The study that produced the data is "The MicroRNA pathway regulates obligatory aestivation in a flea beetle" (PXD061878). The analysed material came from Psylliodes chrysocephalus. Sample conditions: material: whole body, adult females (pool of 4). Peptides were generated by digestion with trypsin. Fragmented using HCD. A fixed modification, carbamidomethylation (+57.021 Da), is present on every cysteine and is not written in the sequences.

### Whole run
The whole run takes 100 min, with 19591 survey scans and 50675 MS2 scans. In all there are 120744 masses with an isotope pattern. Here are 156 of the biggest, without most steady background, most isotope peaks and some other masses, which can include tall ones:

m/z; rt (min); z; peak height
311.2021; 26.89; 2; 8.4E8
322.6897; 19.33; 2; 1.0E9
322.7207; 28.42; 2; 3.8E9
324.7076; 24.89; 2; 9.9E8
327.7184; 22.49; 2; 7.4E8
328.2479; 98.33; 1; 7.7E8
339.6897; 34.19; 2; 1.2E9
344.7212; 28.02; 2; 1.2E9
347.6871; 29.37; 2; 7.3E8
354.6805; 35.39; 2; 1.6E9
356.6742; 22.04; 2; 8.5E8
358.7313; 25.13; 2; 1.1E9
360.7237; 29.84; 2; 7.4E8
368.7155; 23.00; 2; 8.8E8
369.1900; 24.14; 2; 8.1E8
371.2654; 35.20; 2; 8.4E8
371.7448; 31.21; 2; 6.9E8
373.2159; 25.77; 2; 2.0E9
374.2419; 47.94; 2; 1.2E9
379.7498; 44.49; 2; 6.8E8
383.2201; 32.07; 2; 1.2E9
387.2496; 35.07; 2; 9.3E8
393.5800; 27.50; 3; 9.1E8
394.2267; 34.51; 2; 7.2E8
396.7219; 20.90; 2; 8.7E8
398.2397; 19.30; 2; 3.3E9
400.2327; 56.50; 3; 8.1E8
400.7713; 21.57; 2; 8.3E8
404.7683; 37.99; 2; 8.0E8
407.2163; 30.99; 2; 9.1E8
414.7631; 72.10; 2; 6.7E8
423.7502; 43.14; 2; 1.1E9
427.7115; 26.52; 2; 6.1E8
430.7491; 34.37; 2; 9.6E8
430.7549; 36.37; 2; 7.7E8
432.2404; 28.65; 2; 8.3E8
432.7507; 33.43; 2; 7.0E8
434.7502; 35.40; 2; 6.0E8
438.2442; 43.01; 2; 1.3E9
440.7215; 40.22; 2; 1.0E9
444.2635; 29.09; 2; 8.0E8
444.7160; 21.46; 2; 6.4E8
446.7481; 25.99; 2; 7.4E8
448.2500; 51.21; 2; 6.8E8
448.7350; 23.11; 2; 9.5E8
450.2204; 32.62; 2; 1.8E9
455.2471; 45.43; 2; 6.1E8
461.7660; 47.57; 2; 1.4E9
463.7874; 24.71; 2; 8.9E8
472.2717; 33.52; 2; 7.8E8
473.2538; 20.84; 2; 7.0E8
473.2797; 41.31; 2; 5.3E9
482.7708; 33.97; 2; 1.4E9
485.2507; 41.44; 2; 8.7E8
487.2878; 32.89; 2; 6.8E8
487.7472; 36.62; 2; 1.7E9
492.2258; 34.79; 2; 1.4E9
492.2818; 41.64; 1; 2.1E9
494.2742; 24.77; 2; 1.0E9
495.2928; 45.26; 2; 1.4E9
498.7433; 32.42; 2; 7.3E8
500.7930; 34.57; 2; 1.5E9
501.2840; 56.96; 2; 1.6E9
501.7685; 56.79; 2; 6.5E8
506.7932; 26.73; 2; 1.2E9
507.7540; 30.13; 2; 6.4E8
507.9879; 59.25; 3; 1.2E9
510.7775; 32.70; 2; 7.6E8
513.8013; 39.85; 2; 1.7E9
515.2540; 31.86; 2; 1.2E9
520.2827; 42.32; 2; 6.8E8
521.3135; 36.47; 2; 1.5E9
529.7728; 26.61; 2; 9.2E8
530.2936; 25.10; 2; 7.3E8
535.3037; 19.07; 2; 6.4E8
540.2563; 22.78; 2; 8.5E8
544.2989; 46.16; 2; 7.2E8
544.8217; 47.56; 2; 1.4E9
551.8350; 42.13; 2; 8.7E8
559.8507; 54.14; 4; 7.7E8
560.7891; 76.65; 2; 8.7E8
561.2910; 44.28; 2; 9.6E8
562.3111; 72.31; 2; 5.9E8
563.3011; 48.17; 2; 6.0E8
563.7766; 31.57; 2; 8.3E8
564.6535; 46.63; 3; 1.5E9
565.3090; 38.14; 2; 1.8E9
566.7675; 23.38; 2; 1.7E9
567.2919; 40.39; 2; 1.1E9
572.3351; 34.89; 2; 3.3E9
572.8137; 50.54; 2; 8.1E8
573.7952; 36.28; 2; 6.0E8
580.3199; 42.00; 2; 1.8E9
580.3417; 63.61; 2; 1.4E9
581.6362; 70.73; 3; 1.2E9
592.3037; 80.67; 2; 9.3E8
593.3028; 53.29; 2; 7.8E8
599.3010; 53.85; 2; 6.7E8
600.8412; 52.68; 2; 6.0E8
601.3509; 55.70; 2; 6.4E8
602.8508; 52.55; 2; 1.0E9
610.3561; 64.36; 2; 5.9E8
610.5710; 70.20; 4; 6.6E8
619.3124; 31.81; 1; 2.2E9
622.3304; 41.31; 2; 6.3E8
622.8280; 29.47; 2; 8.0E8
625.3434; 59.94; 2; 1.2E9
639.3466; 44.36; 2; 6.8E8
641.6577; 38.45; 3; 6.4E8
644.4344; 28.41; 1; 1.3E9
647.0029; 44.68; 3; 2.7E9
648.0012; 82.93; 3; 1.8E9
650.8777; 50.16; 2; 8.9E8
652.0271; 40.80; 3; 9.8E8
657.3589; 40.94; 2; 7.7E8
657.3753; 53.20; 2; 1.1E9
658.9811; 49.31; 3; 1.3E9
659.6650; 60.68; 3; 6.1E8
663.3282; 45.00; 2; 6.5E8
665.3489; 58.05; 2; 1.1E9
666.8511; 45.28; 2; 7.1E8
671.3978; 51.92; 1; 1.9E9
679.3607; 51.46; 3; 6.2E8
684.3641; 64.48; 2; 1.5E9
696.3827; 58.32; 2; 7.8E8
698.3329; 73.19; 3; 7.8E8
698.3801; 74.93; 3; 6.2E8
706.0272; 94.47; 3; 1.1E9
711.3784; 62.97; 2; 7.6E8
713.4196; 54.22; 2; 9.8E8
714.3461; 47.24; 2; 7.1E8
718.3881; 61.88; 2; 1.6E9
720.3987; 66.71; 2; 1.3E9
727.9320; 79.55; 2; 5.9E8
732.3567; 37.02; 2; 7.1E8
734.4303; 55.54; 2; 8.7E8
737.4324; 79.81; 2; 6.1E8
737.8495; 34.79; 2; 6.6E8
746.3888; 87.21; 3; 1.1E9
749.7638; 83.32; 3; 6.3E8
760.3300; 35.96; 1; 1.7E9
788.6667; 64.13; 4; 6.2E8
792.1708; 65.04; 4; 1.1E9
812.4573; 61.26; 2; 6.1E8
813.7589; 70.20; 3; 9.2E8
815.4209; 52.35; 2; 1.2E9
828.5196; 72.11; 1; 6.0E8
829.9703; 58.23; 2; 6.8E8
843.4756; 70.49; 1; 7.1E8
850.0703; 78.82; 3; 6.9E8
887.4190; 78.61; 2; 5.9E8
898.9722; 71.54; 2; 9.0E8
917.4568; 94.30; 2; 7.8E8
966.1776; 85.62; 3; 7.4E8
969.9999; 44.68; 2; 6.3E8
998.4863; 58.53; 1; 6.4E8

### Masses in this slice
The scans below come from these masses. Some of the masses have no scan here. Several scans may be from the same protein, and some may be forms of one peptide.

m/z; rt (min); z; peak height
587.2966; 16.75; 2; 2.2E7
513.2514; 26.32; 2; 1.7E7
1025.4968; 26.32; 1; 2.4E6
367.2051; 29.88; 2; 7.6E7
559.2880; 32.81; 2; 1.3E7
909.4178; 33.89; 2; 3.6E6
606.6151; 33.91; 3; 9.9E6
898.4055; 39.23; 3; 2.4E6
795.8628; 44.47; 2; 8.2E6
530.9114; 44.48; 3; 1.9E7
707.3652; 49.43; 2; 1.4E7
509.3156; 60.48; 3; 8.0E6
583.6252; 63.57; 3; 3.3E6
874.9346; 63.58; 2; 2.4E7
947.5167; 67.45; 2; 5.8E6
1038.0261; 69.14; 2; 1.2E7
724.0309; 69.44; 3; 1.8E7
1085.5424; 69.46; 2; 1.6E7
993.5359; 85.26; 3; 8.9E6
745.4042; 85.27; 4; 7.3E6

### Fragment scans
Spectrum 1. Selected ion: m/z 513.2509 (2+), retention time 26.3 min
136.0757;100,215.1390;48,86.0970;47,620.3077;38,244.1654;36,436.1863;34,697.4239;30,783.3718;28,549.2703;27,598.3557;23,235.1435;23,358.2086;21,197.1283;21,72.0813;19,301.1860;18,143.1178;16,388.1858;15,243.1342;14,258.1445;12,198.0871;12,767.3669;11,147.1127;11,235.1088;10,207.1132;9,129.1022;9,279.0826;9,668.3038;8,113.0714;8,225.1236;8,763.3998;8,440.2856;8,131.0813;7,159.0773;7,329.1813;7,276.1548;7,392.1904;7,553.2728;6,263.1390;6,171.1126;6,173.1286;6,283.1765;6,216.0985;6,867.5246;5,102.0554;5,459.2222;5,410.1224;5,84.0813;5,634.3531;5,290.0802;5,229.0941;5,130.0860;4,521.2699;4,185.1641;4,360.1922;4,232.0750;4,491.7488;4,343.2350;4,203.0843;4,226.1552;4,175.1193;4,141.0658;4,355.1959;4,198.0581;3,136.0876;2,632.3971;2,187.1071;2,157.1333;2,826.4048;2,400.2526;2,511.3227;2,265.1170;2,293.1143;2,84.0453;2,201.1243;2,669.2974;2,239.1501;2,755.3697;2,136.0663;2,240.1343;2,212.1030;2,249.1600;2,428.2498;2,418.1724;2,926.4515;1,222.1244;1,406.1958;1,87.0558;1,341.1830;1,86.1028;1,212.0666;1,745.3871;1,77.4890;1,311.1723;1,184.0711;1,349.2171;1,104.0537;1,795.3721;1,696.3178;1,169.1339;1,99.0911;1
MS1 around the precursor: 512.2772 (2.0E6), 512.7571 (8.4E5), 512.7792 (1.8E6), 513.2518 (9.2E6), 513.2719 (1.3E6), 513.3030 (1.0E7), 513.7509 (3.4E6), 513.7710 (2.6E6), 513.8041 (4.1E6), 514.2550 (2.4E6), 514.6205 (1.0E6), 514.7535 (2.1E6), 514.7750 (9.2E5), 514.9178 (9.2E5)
What each peak is: y1+ at 147.1127, y2+ at 276.1548, y3+ at 436.1863, y4+ at 549.2703, y5+ at 620.3077, y6+ at 783.3718, y6++ at 392.1904, b2+ at 243.1342, b3+ at 406.1958, y1-H2O+ at 129.1022, y1-NH3+ at 130.0860, y2-H2O+ at 258.1445, y3-H2O+ at 418.1724, b2-H2O+ at 225.1236, b3-H2O+ at 388.1858, b4-H2O+ at 459.2222, a1+ at 102.0554, a2+ at 215.1390, internal-YA-CO at 207.1132, internal-YA at 235.1088, internal-CE at 290.0802, immonium E-H2O at 84.0453, immonium K-NH3 at 84.0813, immonium L/I at 86.0970, immonium Y at 136.0757
Potential peptides:
1. ELYAICEK: 99%
Source protein: Alcohol dehydrogenase (PSYICH_LOCUS13009, A0A9P0GIU0)
Probably mixed in: GTGIVSAPVPK/2 at m/z 513.30, with b2+ at 159.0773, b3+ at 216.0985, y2+ at 244.1654, b4+ at 329.1813, y3+ at 343.2350, b5+ at 428.2498, y4+ at 440.2856, y5+ at 511.3227, y6+ at 598.3557, y7+ at 697.4239, y9+ at 867.5246

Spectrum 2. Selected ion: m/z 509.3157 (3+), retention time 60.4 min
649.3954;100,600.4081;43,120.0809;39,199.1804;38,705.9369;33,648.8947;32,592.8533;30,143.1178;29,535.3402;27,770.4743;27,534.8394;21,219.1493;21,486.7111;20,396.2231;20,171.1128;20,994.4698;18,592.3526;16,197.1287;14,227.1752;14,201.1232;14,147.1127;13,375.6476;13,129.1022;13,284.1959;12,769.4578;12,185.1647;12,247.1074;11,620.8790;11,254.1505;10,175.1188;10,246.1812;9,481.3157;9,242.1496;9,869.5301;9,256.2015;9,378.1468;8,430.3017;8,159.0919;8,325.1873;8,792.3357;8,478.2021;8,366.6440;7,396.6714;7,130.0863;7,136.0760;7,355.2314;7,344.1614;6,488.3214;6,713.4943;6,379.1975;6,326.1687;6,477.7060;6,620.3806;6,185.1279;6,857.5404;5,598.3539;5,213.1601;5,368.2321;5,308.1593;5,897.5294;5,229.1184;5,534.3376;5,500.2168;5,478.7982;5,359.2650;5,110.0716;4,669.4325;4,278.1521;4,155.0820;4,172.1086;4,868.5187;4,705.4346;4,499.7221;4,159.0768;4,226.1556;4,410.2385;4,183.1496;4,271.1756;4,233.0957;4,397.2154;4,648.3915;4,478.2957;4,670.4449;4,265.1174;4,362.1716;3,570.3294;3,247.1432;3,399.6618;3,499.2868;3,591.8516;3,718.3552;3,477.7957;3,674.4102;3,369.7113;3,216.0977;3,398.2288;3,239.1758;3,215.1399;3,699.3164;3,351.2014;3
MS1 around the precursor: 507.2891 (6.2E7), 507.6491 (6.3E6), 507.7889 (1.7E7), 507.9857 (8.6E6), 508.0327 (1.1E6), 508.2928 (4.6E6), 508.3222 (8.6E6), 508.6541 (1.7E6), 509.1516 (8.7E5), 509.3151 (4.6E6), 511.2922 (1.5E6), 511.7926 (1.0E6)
What each peak is: y1+ at 147.1127, y2+ at 246.1812, y3+ at 359.2650, y4+ at 430.3017, y6+ at 600.4081, y7+ at 713.4943, y9+ at 857.5404, b2+ at 171.1128, b3+ at 284.1959, b7+ at 598.3539, y1-H2O+ at 129.1022, y1-NH3+ at 130.0863, a2+ at 143.1178, a3+ at 256.2015
Potential peptides:
1. VALVTGGASGIGLAIVK: 99%
Source protein: Alcohol dehydrogenase (PSYICH_LOCUS13009, A0A9P0GIU0)

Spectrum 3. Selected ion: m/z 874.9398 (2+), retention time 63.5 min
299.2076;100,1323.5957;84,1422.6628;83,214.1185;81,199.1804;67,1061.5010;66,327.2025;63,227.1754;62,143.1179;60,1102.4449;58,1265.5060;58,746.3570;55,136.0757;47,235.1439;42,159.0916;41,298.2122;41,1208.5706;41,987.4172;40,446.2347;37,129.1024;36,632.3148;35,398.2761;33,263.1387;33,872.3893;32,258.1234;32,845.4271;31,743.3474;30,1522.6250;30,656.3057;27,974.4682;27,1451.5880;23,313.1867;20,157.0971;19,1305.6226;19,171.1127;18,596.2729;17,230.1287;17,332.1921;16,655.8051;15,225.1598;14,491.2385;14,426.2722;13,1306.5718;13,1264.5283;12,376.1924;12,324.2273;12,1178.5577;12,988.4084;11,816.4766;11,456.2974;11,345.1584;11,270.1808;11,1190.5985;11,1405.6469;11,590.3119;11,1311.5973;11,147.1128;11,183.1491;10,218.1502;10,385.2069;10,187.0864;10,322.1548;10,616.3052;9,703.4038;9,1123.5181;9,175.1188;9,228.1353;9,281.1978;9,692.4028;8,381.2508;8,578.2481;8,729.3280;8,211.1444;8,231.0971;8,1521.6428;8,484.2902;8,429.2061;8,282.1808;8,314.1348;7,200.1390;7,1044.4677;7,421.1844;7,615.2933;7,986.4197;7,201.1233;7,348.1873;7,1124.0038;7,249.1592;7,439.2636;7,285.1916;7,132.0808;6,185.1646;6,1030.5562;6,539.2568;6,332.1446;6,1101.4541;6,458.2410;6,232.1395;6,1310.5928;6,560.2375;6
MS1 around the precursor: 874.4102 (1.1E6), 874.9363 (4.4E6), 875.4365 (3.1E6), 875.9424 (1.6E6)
What each peak is: y1+ at 147.1128, y2+ at 218.1502, y3+ at 332.1921, y4+ at 446.2347, y5+ at 632.3148, y6+ at 746.3570, y7+ at 845.4271, y8+ at 974.4682, y9+ at 1061.5010, y10+ at 1208.5706, y11+ at 1323.5957, y12+ at 1422.6628, b2+ at 157.0971, b3+ at 214.1185, b4+ at 327.2025, b5+ at 426.2722, y2-H2O+ at 200.1390, y2-NH3+ at 201.1233, y4-NH3+ at 429.2061, y5-NH3+ at 615.2933, y6-NH3+ at 729.3280, y9-NH3+ at 1044.4677, y10-NH3++ at 596.2729, y11-NH3+ at 1306.5718, y12-NH3+ at 1405.6469, a2+ at 129.1024, a4+ at 299.2076, a5+ at 398.2761, internal-VGI at 270.1808, internal-GIVD at 385.2069, immonium W at 159.0916
Potential peptides:
1. GVGIVDFSEVNWNNAK: 90%
Source protein: Alcohol dehydrogenase (PSYICH_LOCUS13009, A0A9P0GIU0)

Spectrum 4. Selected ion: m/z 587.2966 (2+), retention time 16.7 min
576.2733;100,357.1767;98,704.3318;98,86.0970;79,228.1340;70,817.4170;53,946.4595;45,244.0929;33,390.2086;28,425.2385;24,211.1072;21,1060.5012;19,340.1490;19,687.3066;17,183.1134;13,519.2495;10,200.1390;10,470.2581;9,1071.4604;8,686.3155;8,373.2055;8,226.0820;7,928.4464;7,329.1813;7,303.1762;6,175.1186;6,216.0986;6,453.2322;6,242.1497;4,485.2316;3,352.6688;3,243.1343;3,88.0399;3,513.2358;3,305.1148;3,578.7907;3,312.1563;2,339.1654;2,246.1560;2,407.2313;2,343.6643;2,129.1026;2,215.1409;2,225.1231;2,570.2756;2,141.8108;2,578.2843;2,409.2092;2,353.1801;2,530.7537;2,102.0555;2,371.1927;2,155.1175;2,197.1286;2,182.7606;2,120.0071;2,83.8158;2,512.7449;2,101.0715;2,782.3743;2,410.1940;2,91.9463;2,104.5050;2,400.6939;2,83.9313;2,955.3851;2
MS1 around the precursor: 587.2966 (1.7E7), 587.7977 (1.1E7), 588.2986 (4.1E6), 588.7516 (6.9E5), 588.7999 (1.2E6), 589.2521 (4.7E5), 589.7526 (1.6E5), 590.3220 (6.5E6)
What each peak is: y1+ at 175.1186, y2+ at 246.1560, y3+ at 303.1762, y4+ at 390.2086, y5+ at 519.2495, y6+ at 576.2733, y7+ at 704.3318, y7++ at 352.6688, y8+ at 817.4170, y8++ at 409.2092, y9+ at 946.4595, y10+ at 1060.5012, y10++ at 530.7537, b2+ at 228.1340, b3+ at 357.1767, b4+ at 470.2581, y7-H2O+ at 686.3155, y7-NH3+ at 687.3066, y7-H2O++ at 343.6643, y8-NH3++ at 400.6939, b2-NH3+ at 211.1072, b3-H2O+ at 339.1654, b3-NH3+ at 340.1490, b4-NH3+ at 453.2322, a2+ at 200.1390, a3+ at 329.1813, internal-EL-CO at 215.1409, internal-SGA at 216.0986, internal-EL-H2O at 225.1231, internal-NE-H2O at 226.0820, internal-LQ at 242.1497, internal-EL at 243.1343, internal-NE at 244.0929, internal-ELQ-H2O at 353.1801, internal-ELQ at 371.1927, internal-NELQ at 485.2316, immonium L/I at 86.0970, immonium Q at 101.0715, immonium E at 102.0555
Potential peptides:
1. INELQGESGAR: 99%
Source protein: K Homology domain-containing protein (PSYICH_LOCUS2479, A0A9P0G957)

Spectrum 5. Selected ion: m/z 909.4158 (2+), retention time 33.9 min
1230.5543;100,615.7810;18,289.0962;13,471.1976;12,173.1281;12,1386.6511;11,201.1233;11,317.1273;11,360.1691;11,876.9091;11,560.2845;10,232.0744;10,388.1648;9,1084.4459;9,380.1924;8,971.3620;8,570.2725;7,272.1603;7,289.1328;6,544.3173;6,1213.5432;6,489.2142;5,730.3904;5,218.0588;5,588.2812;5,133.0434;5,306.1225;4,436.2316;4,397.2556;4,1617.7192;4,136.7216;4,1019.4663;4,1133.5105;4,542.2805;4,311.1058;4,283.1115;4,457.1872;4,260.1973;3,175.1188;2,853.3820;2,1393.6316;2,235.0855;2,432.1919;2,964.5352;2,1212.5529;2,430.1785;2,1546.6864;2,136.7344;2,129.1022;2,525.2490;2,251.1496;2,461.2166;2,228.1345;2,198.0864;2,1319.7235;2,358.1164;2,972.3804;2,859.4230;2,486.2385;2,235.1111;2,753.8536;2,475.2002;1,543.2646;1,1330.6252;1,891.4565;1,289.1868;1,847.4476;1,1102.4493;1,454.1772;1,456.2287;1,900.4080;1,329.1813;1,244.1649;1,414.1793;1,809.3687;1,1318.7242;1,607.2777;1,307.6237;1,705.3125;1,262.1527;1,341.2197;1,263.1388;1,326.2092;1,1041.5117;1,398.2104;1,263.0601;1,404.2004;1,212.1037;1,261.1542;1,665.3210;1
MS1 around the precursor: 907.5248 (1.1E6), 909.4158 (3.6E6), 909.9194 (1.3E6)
What each peak is: y2+ at 260.1973, y3+ at 397.2556, y4+ at 544.3173, y6+ at 730.3904, y7+ at 859.4230, y8+ at 1019.4663, y9+ at 1133.5105, y10+ at 1230.5543, y10++ at 615.7810, y11++ at 665.3210, y12+ at 1386.6511, y13+ at 1546.6864, y14+ at 1617.7192, y14++ at 809.3687, b2+ at 201.1233, b3+ at 272.1603, b4+ at 432.1919, b5+ at 489.2142, b6+ at 588.2812, y1-H2O+ at 129.1022, y10-H2O+ at 1212.5529, y10-NH3+ at 1213.5432, y10-NH3++ at 607.2777, b4-H2O+ at 414.1793, b5-H2O+ at 471.1976, b6-H2O+ at 570.2725, a2+ at 173.1281, a3+ at 244.1649, a5+ at 461.2166, a6+ at 560.2845, parent-H2O++ at 900.4080, internal-PN at 212.1037, internal-CG at 218.0588, internal-AC at 232.0744, internal-HL at 251.1496, internal-ACG at 289.0962, internal-CGV at 317.1273, internal-ACGV at 388.1648, immonium C(cam) at 133.0434
Potential peptides:
1. SIACGVPNCEGEFHLK: 99%
Source protein: Uncharacterized protein (PSYICH_LOCUS9647, A0A9P0CZT7)

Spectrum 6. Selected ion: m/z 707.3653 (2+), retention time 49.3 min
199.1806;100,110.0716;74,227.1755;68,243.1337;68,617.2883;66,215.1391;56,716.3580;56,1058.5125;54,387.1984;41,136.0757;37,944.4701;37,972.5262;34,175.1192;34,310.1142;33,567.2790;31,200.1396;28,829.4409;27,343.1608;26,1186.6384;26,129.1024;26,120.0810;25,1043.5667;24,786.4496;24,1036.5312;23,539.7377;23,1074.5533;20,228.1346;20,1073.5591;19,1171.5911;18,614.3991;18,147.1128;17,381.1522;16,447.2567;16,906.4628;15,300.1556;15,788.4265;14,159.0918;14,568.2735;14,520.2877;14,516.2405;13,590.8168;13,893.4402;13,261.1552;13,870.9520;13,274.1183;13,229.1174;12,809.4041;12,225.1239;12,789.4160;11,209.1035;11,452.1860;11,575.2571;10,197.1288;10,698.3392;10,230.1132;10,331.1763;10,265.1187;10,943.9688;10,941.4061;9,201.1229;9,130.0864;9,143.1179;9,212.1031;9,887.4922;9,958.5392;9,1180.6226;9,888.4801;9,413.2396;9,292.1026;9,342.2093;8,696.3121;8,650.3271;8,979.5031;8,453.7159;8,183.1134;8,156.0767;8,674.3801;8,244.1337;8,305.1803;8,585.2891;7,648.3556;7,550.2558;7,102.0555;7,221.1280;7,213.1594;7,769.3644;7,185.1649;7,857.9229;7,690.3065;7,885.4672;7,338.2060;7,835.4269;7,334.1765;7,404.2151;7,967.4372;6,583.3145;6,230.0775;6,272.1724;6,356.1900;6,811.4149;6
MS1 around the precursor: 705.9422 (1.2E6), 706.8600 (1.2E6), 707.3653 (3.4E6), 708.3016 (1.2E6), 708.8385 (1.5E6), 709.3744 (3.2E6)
What each peak is: y1+ at 175.1192, y3+ at 387.1984, y4+ at 516.2405, y5+ at 617.2883, y6+ at 716.3580, y7+ at 829.4409, y8+ at 944.4701, y9+ at 1058.5125, y10+ at 1171.5911, b2+ at 243.1337, b5+ at 585.2891, y6-H2O+ at 698.3392, b2-H2O+ at 225.1239, b3-H2O+ at 338.2060, b5-H2O+ at 567.2790, a1+ at 102.0555, a2+ at 215.1391, internal-IND at 343.1608
Potential peptides:
1. ELINDLVTEPDR: 99%
Source protein: K Homology domain-containing protein (PSYICH_LOCUS2479, A0A9P0G957)

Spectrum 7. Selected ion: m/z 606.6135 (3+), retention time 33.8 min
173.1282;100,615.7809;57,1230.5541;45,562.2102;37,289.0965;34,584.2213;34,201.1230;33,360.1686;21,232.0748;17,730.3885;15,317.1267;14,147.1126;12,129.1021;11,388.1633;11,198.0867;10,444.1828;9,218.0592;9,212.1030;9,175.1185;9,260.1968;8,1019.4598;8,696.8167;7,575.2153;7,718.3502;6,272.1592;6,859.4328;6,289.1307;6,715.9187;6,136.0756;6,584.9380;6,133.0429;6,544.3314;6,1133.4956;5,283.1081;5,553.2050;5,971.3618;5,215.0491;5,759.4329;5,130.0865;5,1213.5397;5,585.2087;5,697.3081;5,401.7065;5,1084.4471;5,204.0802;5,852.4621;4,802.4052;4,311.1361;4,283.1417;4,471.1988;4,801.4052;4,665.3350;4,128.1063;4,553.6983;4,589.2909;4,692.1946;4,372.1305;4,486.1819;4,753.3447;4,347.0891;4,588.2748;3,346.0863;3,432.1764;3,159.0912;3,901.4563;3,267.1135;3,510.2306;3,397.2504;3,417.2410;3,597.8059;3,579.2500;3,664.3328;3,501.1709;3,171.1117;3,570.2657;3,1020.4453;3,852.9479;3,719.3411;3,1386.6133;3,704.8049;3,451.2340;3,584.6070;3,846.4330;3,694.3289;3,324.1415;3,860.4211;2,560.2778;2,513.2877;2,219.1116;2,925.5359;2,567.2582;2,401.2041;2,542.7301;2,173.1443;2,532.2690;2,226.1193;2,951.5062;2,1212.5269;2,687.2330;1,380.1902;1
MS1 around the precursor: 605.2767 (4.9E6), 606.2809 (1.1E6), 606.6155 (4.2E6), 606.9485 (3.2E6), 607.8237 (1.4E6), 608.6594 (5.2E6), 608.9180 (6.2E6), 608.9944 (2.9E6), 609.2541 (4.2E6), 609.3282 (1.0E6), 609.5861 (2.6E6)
The same neutral mass as scan 5, at another charge and at about the same time. Shared peaks include that scan's y2+, y3+, y6+, y7+, y8+, y9+, y10+ and y10++.
What each peak is: y1+ at 147.1126, y2+ at 260.1968, y3+ at 397.2504, y4+ at 544.3314, y6+ at 730.3885, y7+ at 859.4328, y8+ at 1019.4598, y8++ at 510.2306, y9+ at 1133.4956, y9++ at 567.2582, y10+ at 1230.5541, y10++ at 615.7809, b2+ at 201.1230, b3+ at 272.1592, b6+ at 588.2748, y1-H2O+ at 129.1021, y1-NH3+ at 130.0865, y10-H2O+ at 1212.5269, y10-NH3+ at 1213.5397, b5-H2O+ at 471.1988, b6-H2O+ at 570.2657, a2+ at 173.1282, internal-AC-CO at 204.0802, internal-PN at 212.1030, internal-CG at 218.0592, internal-AC at 232.0748, internal-ACG at 289.0965, internal-CGV at 317.1267, internal-PNC at 372.1305, internal-ACGV at 388.1633, immonium C(cam) at 133.0429
Potential peptides:
1. SIACGVPNCEGEFHLK: 99%
Source protein: Uncharacterized protein (PSYICH_LOCUS9647, A0A9P0CZT7)

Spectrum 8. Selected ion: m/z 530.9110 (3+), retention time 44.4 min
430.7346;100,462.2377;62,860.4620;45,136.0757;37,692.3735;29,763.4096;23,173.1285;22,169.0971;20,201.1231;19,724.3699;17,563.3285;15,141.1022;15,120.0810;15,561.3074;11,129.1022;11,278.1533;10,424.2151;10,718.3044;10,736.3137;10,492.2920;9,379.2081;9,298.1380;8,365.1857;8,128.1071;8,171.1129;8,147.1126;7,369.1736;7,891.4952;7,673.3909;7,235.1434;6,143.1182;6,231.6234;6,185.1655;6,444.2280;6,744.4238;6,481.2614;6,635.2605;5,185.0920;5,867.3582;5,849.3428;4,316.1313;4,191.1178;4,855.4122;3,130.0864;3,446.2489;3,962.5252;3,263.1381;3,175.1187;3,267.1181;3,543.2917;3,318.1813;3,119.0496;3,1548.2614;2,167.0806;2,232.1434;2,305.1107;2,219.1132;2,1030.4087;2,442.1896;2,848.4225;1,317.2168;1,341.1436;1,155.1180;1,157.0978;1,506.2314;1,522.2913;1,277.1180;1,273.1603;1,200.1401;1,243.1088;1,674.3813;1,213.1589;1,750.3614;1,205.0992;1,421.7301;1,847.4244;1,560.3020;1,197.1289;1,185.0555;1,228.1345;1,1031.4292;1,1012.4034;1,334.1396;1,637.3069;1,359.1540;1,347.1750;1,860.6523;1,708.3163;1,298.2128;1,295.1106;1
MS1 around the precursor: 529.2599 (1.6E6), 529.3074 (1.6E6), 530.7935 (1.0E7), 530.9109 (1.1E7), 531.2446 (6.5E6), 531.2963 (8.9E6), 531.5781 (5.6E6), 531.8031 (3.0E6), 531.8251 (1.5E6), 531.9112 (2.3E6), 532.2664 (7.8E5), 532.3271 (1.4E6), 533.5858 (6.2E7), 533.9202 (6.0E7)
What each peak is: y1+ at 147.1126, y2+ at 278.1533, y3+ at 365.1857, y4+ at 462.2377, y4++ at 231.6234, y5+ at 561.3074, y6+ at 724.3699, y7+ at 855.4122, b3+ at 359.1540, b4+ at 506.2314, b5+ at 635.2605, b6+ at 736.3137, b7+ at 867.3582, b8+ at 1030.4087, y1-H2O+ at 129.1022, y1-NH3+ at 130.0864, y3-H2O+ at 347.1750, y4-H2O+ at 444.2280, y5-H2O+ at 543.2917, b3-H2O+ at 341.1436, b6-H2O+ at 718.3044, b7-H2O+ at 849.3428, b8-H2O+ at 1012.4034, a6+ at 708.3163, internal-PSM at 316.1313, immonium F at 120.0810, immonium Y at 136.0757
Potential peptides:
1. DDKFETMYVPSMK: 99%
Source protein: K Homology domain-containing protein (PSYICH_LOCUS2479, A0A9P0G957)

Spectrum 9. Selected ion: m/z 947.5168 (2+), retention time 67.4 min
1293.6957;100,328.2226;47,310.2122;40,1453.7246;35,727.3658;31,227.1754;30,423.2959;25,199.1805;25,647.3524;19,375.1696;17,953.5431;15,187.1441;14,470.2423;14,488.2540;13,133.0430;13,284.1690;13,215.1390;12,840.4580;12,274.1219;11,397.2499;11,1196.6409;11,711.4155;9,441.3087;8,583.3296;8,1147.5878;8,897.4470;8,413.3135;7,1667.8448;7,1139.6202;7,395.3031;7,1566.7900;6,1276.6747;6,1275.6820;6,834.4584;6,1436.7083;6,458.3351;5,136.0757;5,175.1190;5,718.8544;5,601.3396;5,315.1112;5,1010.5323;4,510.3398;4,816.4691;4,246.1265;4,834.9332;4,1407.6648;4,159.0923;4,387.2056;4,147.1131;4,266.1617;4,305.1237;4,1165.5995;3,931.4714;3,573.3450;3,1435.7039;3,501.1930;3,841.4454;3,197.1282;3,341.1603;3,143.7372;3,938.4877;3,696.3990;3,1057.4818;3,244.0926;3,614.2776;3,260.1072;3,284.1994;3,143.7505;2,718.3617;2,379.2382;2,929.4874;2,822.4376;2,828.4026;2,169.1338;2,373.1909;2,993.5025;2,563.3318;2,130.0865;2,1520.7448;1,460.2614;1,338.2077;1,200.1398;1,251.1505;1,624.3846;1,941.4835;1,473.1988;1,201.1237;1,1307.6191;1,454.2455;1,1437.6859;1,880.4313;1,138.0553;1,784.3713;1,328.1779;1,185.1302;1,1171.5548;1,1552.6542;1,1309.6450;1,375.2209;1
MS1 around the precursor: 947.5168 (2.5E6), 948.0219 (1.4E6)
What each peak is: y1+ at 147.1131, y2+ at 284.1690, y4+ at 510.3398, y5+ at 624.3846, y6+ at 711.4155, y7+ at 840.4580, y8+ at 953.5431, y9+ at 1139.6202, y10+ at 1196.6409, y11+ at 1293.6957, y11++ at 647.3524, y12+ at 1453.7246, y12++ at 727.3658, y14+ at 1667.8448, b2+ at 227.1754, b3+ at 328.2226, b4+ at 441.3087, b5+ at 601.3396, b8+ at 941.4835, y1-NH3+ at 130.0865, y2-H2O+ at 266.1617, y7-H2O+ at 822.4376, y11-H2O+ at 1275.6820, y11-NH3+ at 1276.6747, y12-H2O+ at 1435.7039, y12-NH3+ at 1436.7083, y12-H2O++ at 718.3617, y12-NH3++ at 718.8544, b3-H2O+ at 310.2122, b4-H2O+ at 423.2959, b5-H2O+ at 583.3296, b10-H2O+ at 1165.5995, a2+ at 199.1805, a4+ at 413.3135, a5+ at 573.3450, internal-IT-CO at 187.1441, internal-IT-H2O at 197.1282, internal-IT at 215.1390, internal-IC-CO at 246.1265, internal-LH at 251.1505, internal-IC at 274.1219, internal-CPG at 315.1112, internal-PGW at 341.1603, internal-TIC at 375.1696, internal-PGWI at 454.2455, internal-ITIC at 488.2540, internal-CPGW at 501.1930, immonium C(cam) at 133.0430, immonium W at 159.0923
Potential peptides:
1. LITICPGWIESNILHK: 99%
Source protein: Alcohol dehydrogenase (PSYICH_LOCUS13009, A0A9P0GIU0)

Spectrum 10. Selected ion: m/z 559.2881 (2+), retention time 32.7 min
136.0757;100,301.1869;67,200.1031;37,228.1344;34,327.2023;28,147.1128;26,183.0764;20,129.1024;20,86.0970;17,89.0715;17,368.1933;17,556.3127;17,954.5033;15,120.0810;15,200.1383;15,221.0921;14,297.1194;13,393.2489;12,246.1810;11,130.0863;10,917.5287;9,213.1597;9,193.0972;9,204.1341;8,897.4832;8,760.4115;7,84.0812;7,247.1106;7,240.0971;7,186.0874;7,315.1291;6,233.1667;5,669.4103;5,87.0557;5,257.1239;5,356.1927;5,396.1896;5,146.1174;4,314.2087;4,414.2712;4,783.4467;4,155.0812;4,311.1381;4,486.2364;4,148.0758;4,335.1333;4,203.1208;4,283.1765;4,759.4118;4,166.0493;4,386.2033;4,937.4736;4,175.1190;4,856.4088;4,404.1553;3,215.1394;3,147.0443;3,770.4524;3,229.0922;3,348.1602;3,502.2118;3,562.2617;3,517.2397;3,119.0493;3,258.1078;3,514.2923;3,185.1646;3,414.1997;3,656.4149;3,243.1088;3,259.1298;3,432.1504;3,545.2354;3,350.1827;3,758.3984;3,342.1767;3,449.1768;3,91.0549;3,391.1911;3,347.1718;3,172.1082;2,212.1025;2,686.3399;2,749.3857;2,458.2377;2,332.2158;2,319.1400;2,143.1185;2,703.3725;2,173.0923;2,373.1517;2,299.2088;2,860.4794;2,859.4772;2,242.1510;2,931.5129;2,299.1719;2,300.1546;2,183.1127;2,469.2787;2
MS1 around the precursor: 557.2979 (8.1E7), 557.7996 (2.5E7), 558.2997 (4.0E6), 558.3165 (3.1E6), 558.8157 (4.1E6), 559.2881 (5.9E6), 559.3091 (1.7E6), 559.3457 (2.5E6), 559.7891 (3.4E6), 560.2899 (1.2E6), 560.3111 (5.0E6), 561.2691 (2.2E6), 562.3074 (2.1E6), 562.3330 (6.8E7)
What each peak is: y1+ at 147.1128, y2+ at 246.1810, y3+ at 393.2489, y4+ at 556.3127, y6+ at 783.4467, y7+ at 897.4832, y8+ at 954.5033, b2+ at 221.0921, b3+ at 335.1333, b4+ at 449.1768, b5+ at 562.2617, y1-H2O+ at 129.1024, y1-NH3+ at 130.0863, y8-NH3+ at 937.4736, b4-NH3+ at 432.1504, b5-NH3+ at 545.2354, a2+ at 193.0972, internal-NNI at 342.1767, immonium K-NH3 at 84.0812, immonium L/I at 86.0970, immonium N at 87.0557, immonium F at 120.0810, immonium Y at 136.0757
Potential peptides:
1. YGNNIYFVK: 99%
Source protein: Alcohol dehydrogenase (PSYICH_LOCUS13009, A0A9P0GIU0)

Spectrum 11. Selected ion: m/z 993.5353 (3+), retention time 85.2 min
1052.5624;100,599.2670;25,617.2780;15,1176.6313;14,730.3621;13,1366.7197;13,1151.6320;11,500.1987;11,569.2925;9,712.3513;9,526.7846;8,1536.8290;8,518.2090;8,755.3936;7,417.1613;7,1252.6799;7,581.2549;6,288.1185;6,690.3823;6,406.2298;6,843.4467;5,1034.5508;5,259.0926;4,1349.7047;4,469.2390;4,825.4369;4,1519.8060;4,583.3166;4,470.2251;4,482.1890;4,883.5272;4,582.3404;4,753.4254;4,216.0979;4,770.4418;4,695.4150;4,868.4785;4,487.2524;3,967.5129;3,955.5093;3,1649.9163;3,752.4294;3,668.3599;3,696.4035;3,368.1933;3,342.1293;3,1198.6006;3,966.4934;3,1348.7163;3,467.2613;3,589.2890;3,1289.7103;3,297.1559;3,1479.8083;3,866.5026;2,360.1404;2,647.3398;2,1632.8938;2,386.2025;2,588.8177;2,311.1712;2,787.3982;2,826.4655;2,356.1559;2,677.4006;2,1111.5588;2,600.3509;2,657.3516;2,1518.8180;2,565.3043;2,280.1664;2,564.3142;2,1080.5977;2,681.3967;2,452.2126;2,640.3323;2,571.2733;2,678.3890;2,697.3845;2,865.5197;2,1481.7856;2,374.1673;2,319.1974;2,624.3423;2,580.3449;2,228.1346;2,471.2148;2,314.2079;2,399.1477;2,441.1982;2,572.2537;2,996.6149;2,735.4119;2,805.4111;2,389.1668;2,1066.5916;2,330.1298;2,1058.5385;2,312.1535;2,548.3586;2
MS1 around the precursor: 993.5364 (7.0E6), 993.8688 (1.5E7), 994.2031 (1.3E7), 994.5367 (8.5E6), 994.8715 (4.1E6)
What each peak is: y3+ at 319.1974, y4+ at 406.2298, y5+ at 569.2925, y6+ at 668.3599, y7+ at 755.3936, y8+ at 868.4785, y9+ at 955.5093, y10+ at 1052.5624, y10++ at 526.7846, y11+ at 1151.6320, y12+ at 1252.6799, y13+ at 1366.7197, y14+ at 1479.8083, y15+ at 1536.8290, y16+ at 1649.9163, b3+ at 288.1185, b4+ at 417.1613, b5+ at 518.2090, b6+ at 617.2780, b7+ at 730.3621, b8+ at 843.4467, b10+ at 1058.5385, y10-H2O+ at 1034.5508, y13-H2O+ at 1348.7163, y13-NH3+ at 1349.7047, y15-H2O+ at 1518.8180, y15-NH3+ at 1519.8060, y16-NH3+ at 1632.8938, b4-H2O+ at 399.1477, b5-H2O+ at 500.1987, b6-H2O+ at 599.2670, b7-H2O+ at 712.3513, b8-H2O+ at 825.4369, b11-H2O+ at 1111.5588, b12-H2O+ at 1198.6006, b15-H2O+ at 1481.7856, a4+ at 389.1668, internal-NT at 216.0979, internal-IN at 228.1346, internal-EE at 259.0926, internal-TVI at 314.2079, internal-AEE at 330.1298, internal-EET-H2O at 342.1293, internal-EET at 360.1404, internal-NTAS at 374.1673, internal-GINT at 386.2025, internal-PSLSVY at 647.3398
Potential peptides:
1. SAEETVIINTASILGINTVPSLSVYSATK: 99%
Source protein: Alcohol dehydrogenase (PSYICH_LOCUS13009, A0A9P0GIU0)

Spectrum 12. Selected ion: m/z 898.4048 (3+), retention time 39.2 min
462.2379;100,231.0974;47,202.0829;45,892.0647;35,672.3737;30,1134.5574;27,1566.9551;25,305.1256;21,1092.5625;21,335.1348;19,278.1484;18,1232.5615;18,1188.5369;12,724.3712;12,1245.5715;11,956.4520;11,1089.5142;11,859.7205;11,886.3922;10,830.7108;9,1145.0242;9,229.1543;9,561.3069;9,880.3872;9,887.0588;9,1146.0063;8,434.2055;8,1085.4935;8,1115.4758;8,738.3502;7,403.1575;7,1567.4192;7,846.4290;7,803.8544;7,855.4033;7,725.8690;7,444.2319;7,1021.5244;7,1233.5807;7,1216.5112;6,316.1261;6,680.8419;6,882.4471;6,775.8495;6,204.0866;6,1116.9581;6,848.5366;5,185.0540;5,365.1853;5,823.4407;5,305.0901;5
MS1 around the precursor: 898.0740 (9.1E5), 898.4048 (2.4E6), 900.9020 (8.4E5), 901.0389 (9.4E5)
What each peak is: y2+ at 278.1484, y3+ at 365.1853, y4+ at 462.2379, y5+ at 561.3069, y6+ at 724.3712, y7+ at 855.4033, y8+ at 956.4520, y9+ at 1085.4935, y10+ at 1232.5615, y11++ at 680.8419, y12++ at 738.3502, y19++ at 1145.0242, y20++ at 1188.5369, y21++ at 1245.5715, y21+++ at 830.7108, y22+++ at 859.7205, b2+ at 202.0829, b3+ at 316.1261, b4+ at 403.1575, b11+ at 1216.5112, b14++ at 803.8544, b19++ at 1115.4758, y4-H2O+ at 444.2319, b2-NH3+ at 185.0540, parent-NH3+++ at 892.0647, internal-ET at 231.0974
Potential peptides:
1. NSNSGGQNWRDDKFETMYVPSMK with an M+2 precursor: 99%
Source protein: K Homology domain-containing protein (PSYICH_LOCUS2479, A0A9P0G957)

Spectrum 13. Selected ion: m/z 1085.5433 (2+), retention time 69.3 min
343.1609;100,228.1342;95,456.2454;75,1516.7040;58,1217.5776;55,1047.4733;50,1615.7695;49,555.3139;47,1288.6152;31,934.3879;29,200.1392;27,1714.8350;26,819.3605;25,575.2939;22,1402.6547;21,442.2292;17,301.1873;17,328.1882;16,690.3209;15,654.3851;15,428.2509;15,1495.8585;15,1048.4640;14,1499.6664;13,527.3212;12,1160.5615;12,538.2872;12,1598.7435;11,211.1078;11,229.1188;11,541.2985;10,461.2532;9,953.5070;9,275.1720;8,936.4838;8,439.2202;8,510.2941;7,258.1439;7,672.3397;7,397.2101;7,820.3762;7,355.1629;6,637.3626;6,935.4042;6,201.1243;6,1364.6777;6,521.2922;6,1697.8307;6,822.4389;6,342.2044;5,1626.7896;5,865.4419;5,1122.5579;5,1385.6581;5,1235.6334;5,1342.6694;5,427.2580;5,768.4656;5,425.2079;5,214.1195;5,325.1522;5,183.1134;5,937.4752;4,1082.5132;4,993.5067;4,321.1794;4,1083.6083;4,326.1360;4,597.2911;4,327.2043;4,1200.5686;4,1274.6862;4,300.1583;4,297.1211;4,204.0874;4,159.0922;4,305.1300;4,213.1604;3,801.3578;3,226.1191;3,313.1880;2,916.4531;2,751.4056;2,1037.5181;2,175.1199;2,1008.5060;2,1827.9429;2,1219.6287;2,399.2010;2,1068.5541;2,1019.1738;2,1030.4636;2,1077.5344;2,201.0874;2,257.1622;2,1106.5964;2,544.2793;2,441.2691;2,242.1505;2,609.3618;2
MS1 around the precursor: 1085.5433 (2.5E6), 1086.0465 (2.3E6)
What each peak is: y2+ at 275.1720, y3+ at 461.2532, y4+ at 575.2939, y5+ at 690.3209, y6+ at 819.3605, y7+ at 934.3879, y8+ at 1047.4733, y9+ at 1160.5615, y10+ at 1217.5776, y11+ at 1288.6152, y12+ at 1402.6547, y13+ at 1516.7040, y14+ at 1615.7695, y15+ at 1714.8350, y16+ at 1827.9429, b2+ at 228.1342, b3+ at 343.1609, b4+ at 456.2454, b5+ at 555.3139, b6+ at 654.3851, b9+ at 953.5070, y2-H2O+ at 257.1622, y2-NH3+ at 258.1439, y6-H2O+ at 801.3578, y13-NH3+ at 1499.6664, y14-NH3+ at 1598.7435, y15-NH3+ at 1697.8307, b2-NH3+ at 211.1078, b3-H2O+ at 325.1522, b3-NH3+ at 326.1360, b4-NH3+ at 439.2202, b5-NH3+ at 538.2872, b6-NH3+ at 637.3626, b7-NH3+ at 751.4056, b8-NH3+ at 865.4419, b9-NH3+ at 936.4838, b10-NH3+ at 993.5067, b11-NH3+ at 1106.5964, a2+ at 200.1392, a4+ at 428.2509, a5+ at 527.3212, internal-LD-CO at 201.1243, internal-IV at 213.1604, internal-VN at 214.1195, internal-LD at 229.1188, internal-AGI at 242.1505, internal-VVN at 313.1880, internal-DIV at 328.1882, internal-LDI at 342.2044, internal-VNNA at 399.2010, internal-DIVV at 427.2580, internal-LDIV at 441.2691, immonium W at 159.0922
Potential peptides:
1. NLDIVVNNAGILDEDNWQK: 99%
Source protein: Alcohol dehydrogenase (PSYICH_LOCUS13009, A0A9P0GIU0)

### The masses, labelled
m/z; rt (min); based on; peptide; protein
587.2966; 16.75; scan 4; INELQGESGAR; K Homology domain-containing protein (A0A9P0G957)
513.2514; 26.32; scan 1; ELYAICEK; Alcohol dehydrogenase (A0A9P0GIU0)
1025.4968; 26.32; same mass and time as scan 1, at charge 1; ELYAICEK; Alcohol dehydrogenase (A0A9P0GIU0)
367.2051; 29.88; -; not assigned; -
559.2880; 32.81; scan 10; YGNNIYFVK; Alcohol dehydrogenase (A0A9P0GIU0)
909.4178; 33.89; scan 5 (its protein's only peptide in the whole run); SIACGVPNCEGEFHLK; Uncharacterized protein (A0A9P0CZT7) (rests on one peptide)
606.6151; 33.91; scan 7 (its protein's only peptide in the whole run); SIACGVPNCEGEFHLK; Uncharacterized protein (A0A9P0CZT7) (rests on one peptide)
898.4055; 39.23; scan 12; NSNSGGQNWRDDKFETMYVPSMK with an M+2 precursor; K Homology domain-containing protein (A0A9P0G957)
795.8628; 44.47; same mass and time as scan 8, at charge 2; DDKFETMYVPSMK; K Homology domain-containing protein (A0A9P0G957)
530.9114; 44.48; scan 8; DDKFETMYVPSMK; K Homology domain-containing protein (A0A9P0G957)
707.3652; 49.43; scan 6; ELINDLVTEPDR; K Homology domain-containing protein (A0A9P0G957)
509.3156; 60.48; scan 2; VALVTGGASGIGLAIVK; Alcohol dehydrogenase (A0A9P0GIU0)
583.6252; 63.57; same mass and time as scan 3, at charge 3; GVGIVDFSEVNWNNAK; Alcohol dehydrogenase (A0A9P0GIU0)
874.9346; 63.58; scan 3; GVGIVDFSEVNWNNAK; Alcohol dehydrogenase (A0A9P0GIU0)
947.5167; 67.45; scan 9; LITICPGWIESNILHK; Alcohol dehydrogenase (A0A9P0GIU0)
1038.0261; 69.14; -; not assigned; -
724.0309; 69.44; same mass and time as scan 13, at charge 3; NLDIVVNNAGILDEDNWQK; Alcohol dehydrogenase (A0A9P0GIU0)
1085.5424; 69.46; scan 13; NLDIVVNNAGILDEDNWQK; Alcohol dehydrogenase (A0A9P0GIU0)
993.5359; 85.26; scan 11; SAEETVIINTASILGINTVPSLSVYSATK; Alcohol dehydrogenase (A0A9P0GIU0)
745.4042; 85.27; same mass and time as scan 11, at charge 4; SAEETVIINTASILGINTVPSLSVYSATK; Alcohol dehydrogenase (A0A9P0GIU0)

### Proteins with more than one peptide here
- Scans 1, 2, 3, 9, 10, 11 and 13: 7 peptides of Alcohol dehydrogenase (PSYICH_LOCUS13009, A0A9P0GIU0). These scans cover residues 8-24, 33-48, 55-63, 85-103, 129-157, 180-195 and 207-214 of its 217 residues.
- Scans 4, 6, 8 and 12: 4 peptides of K Homology domain-containing protein (PSYICH_LOCUS2479, A0A9P0G957). These scans cover residues 52-74, 86-96 and 124-135 of its 137 residues.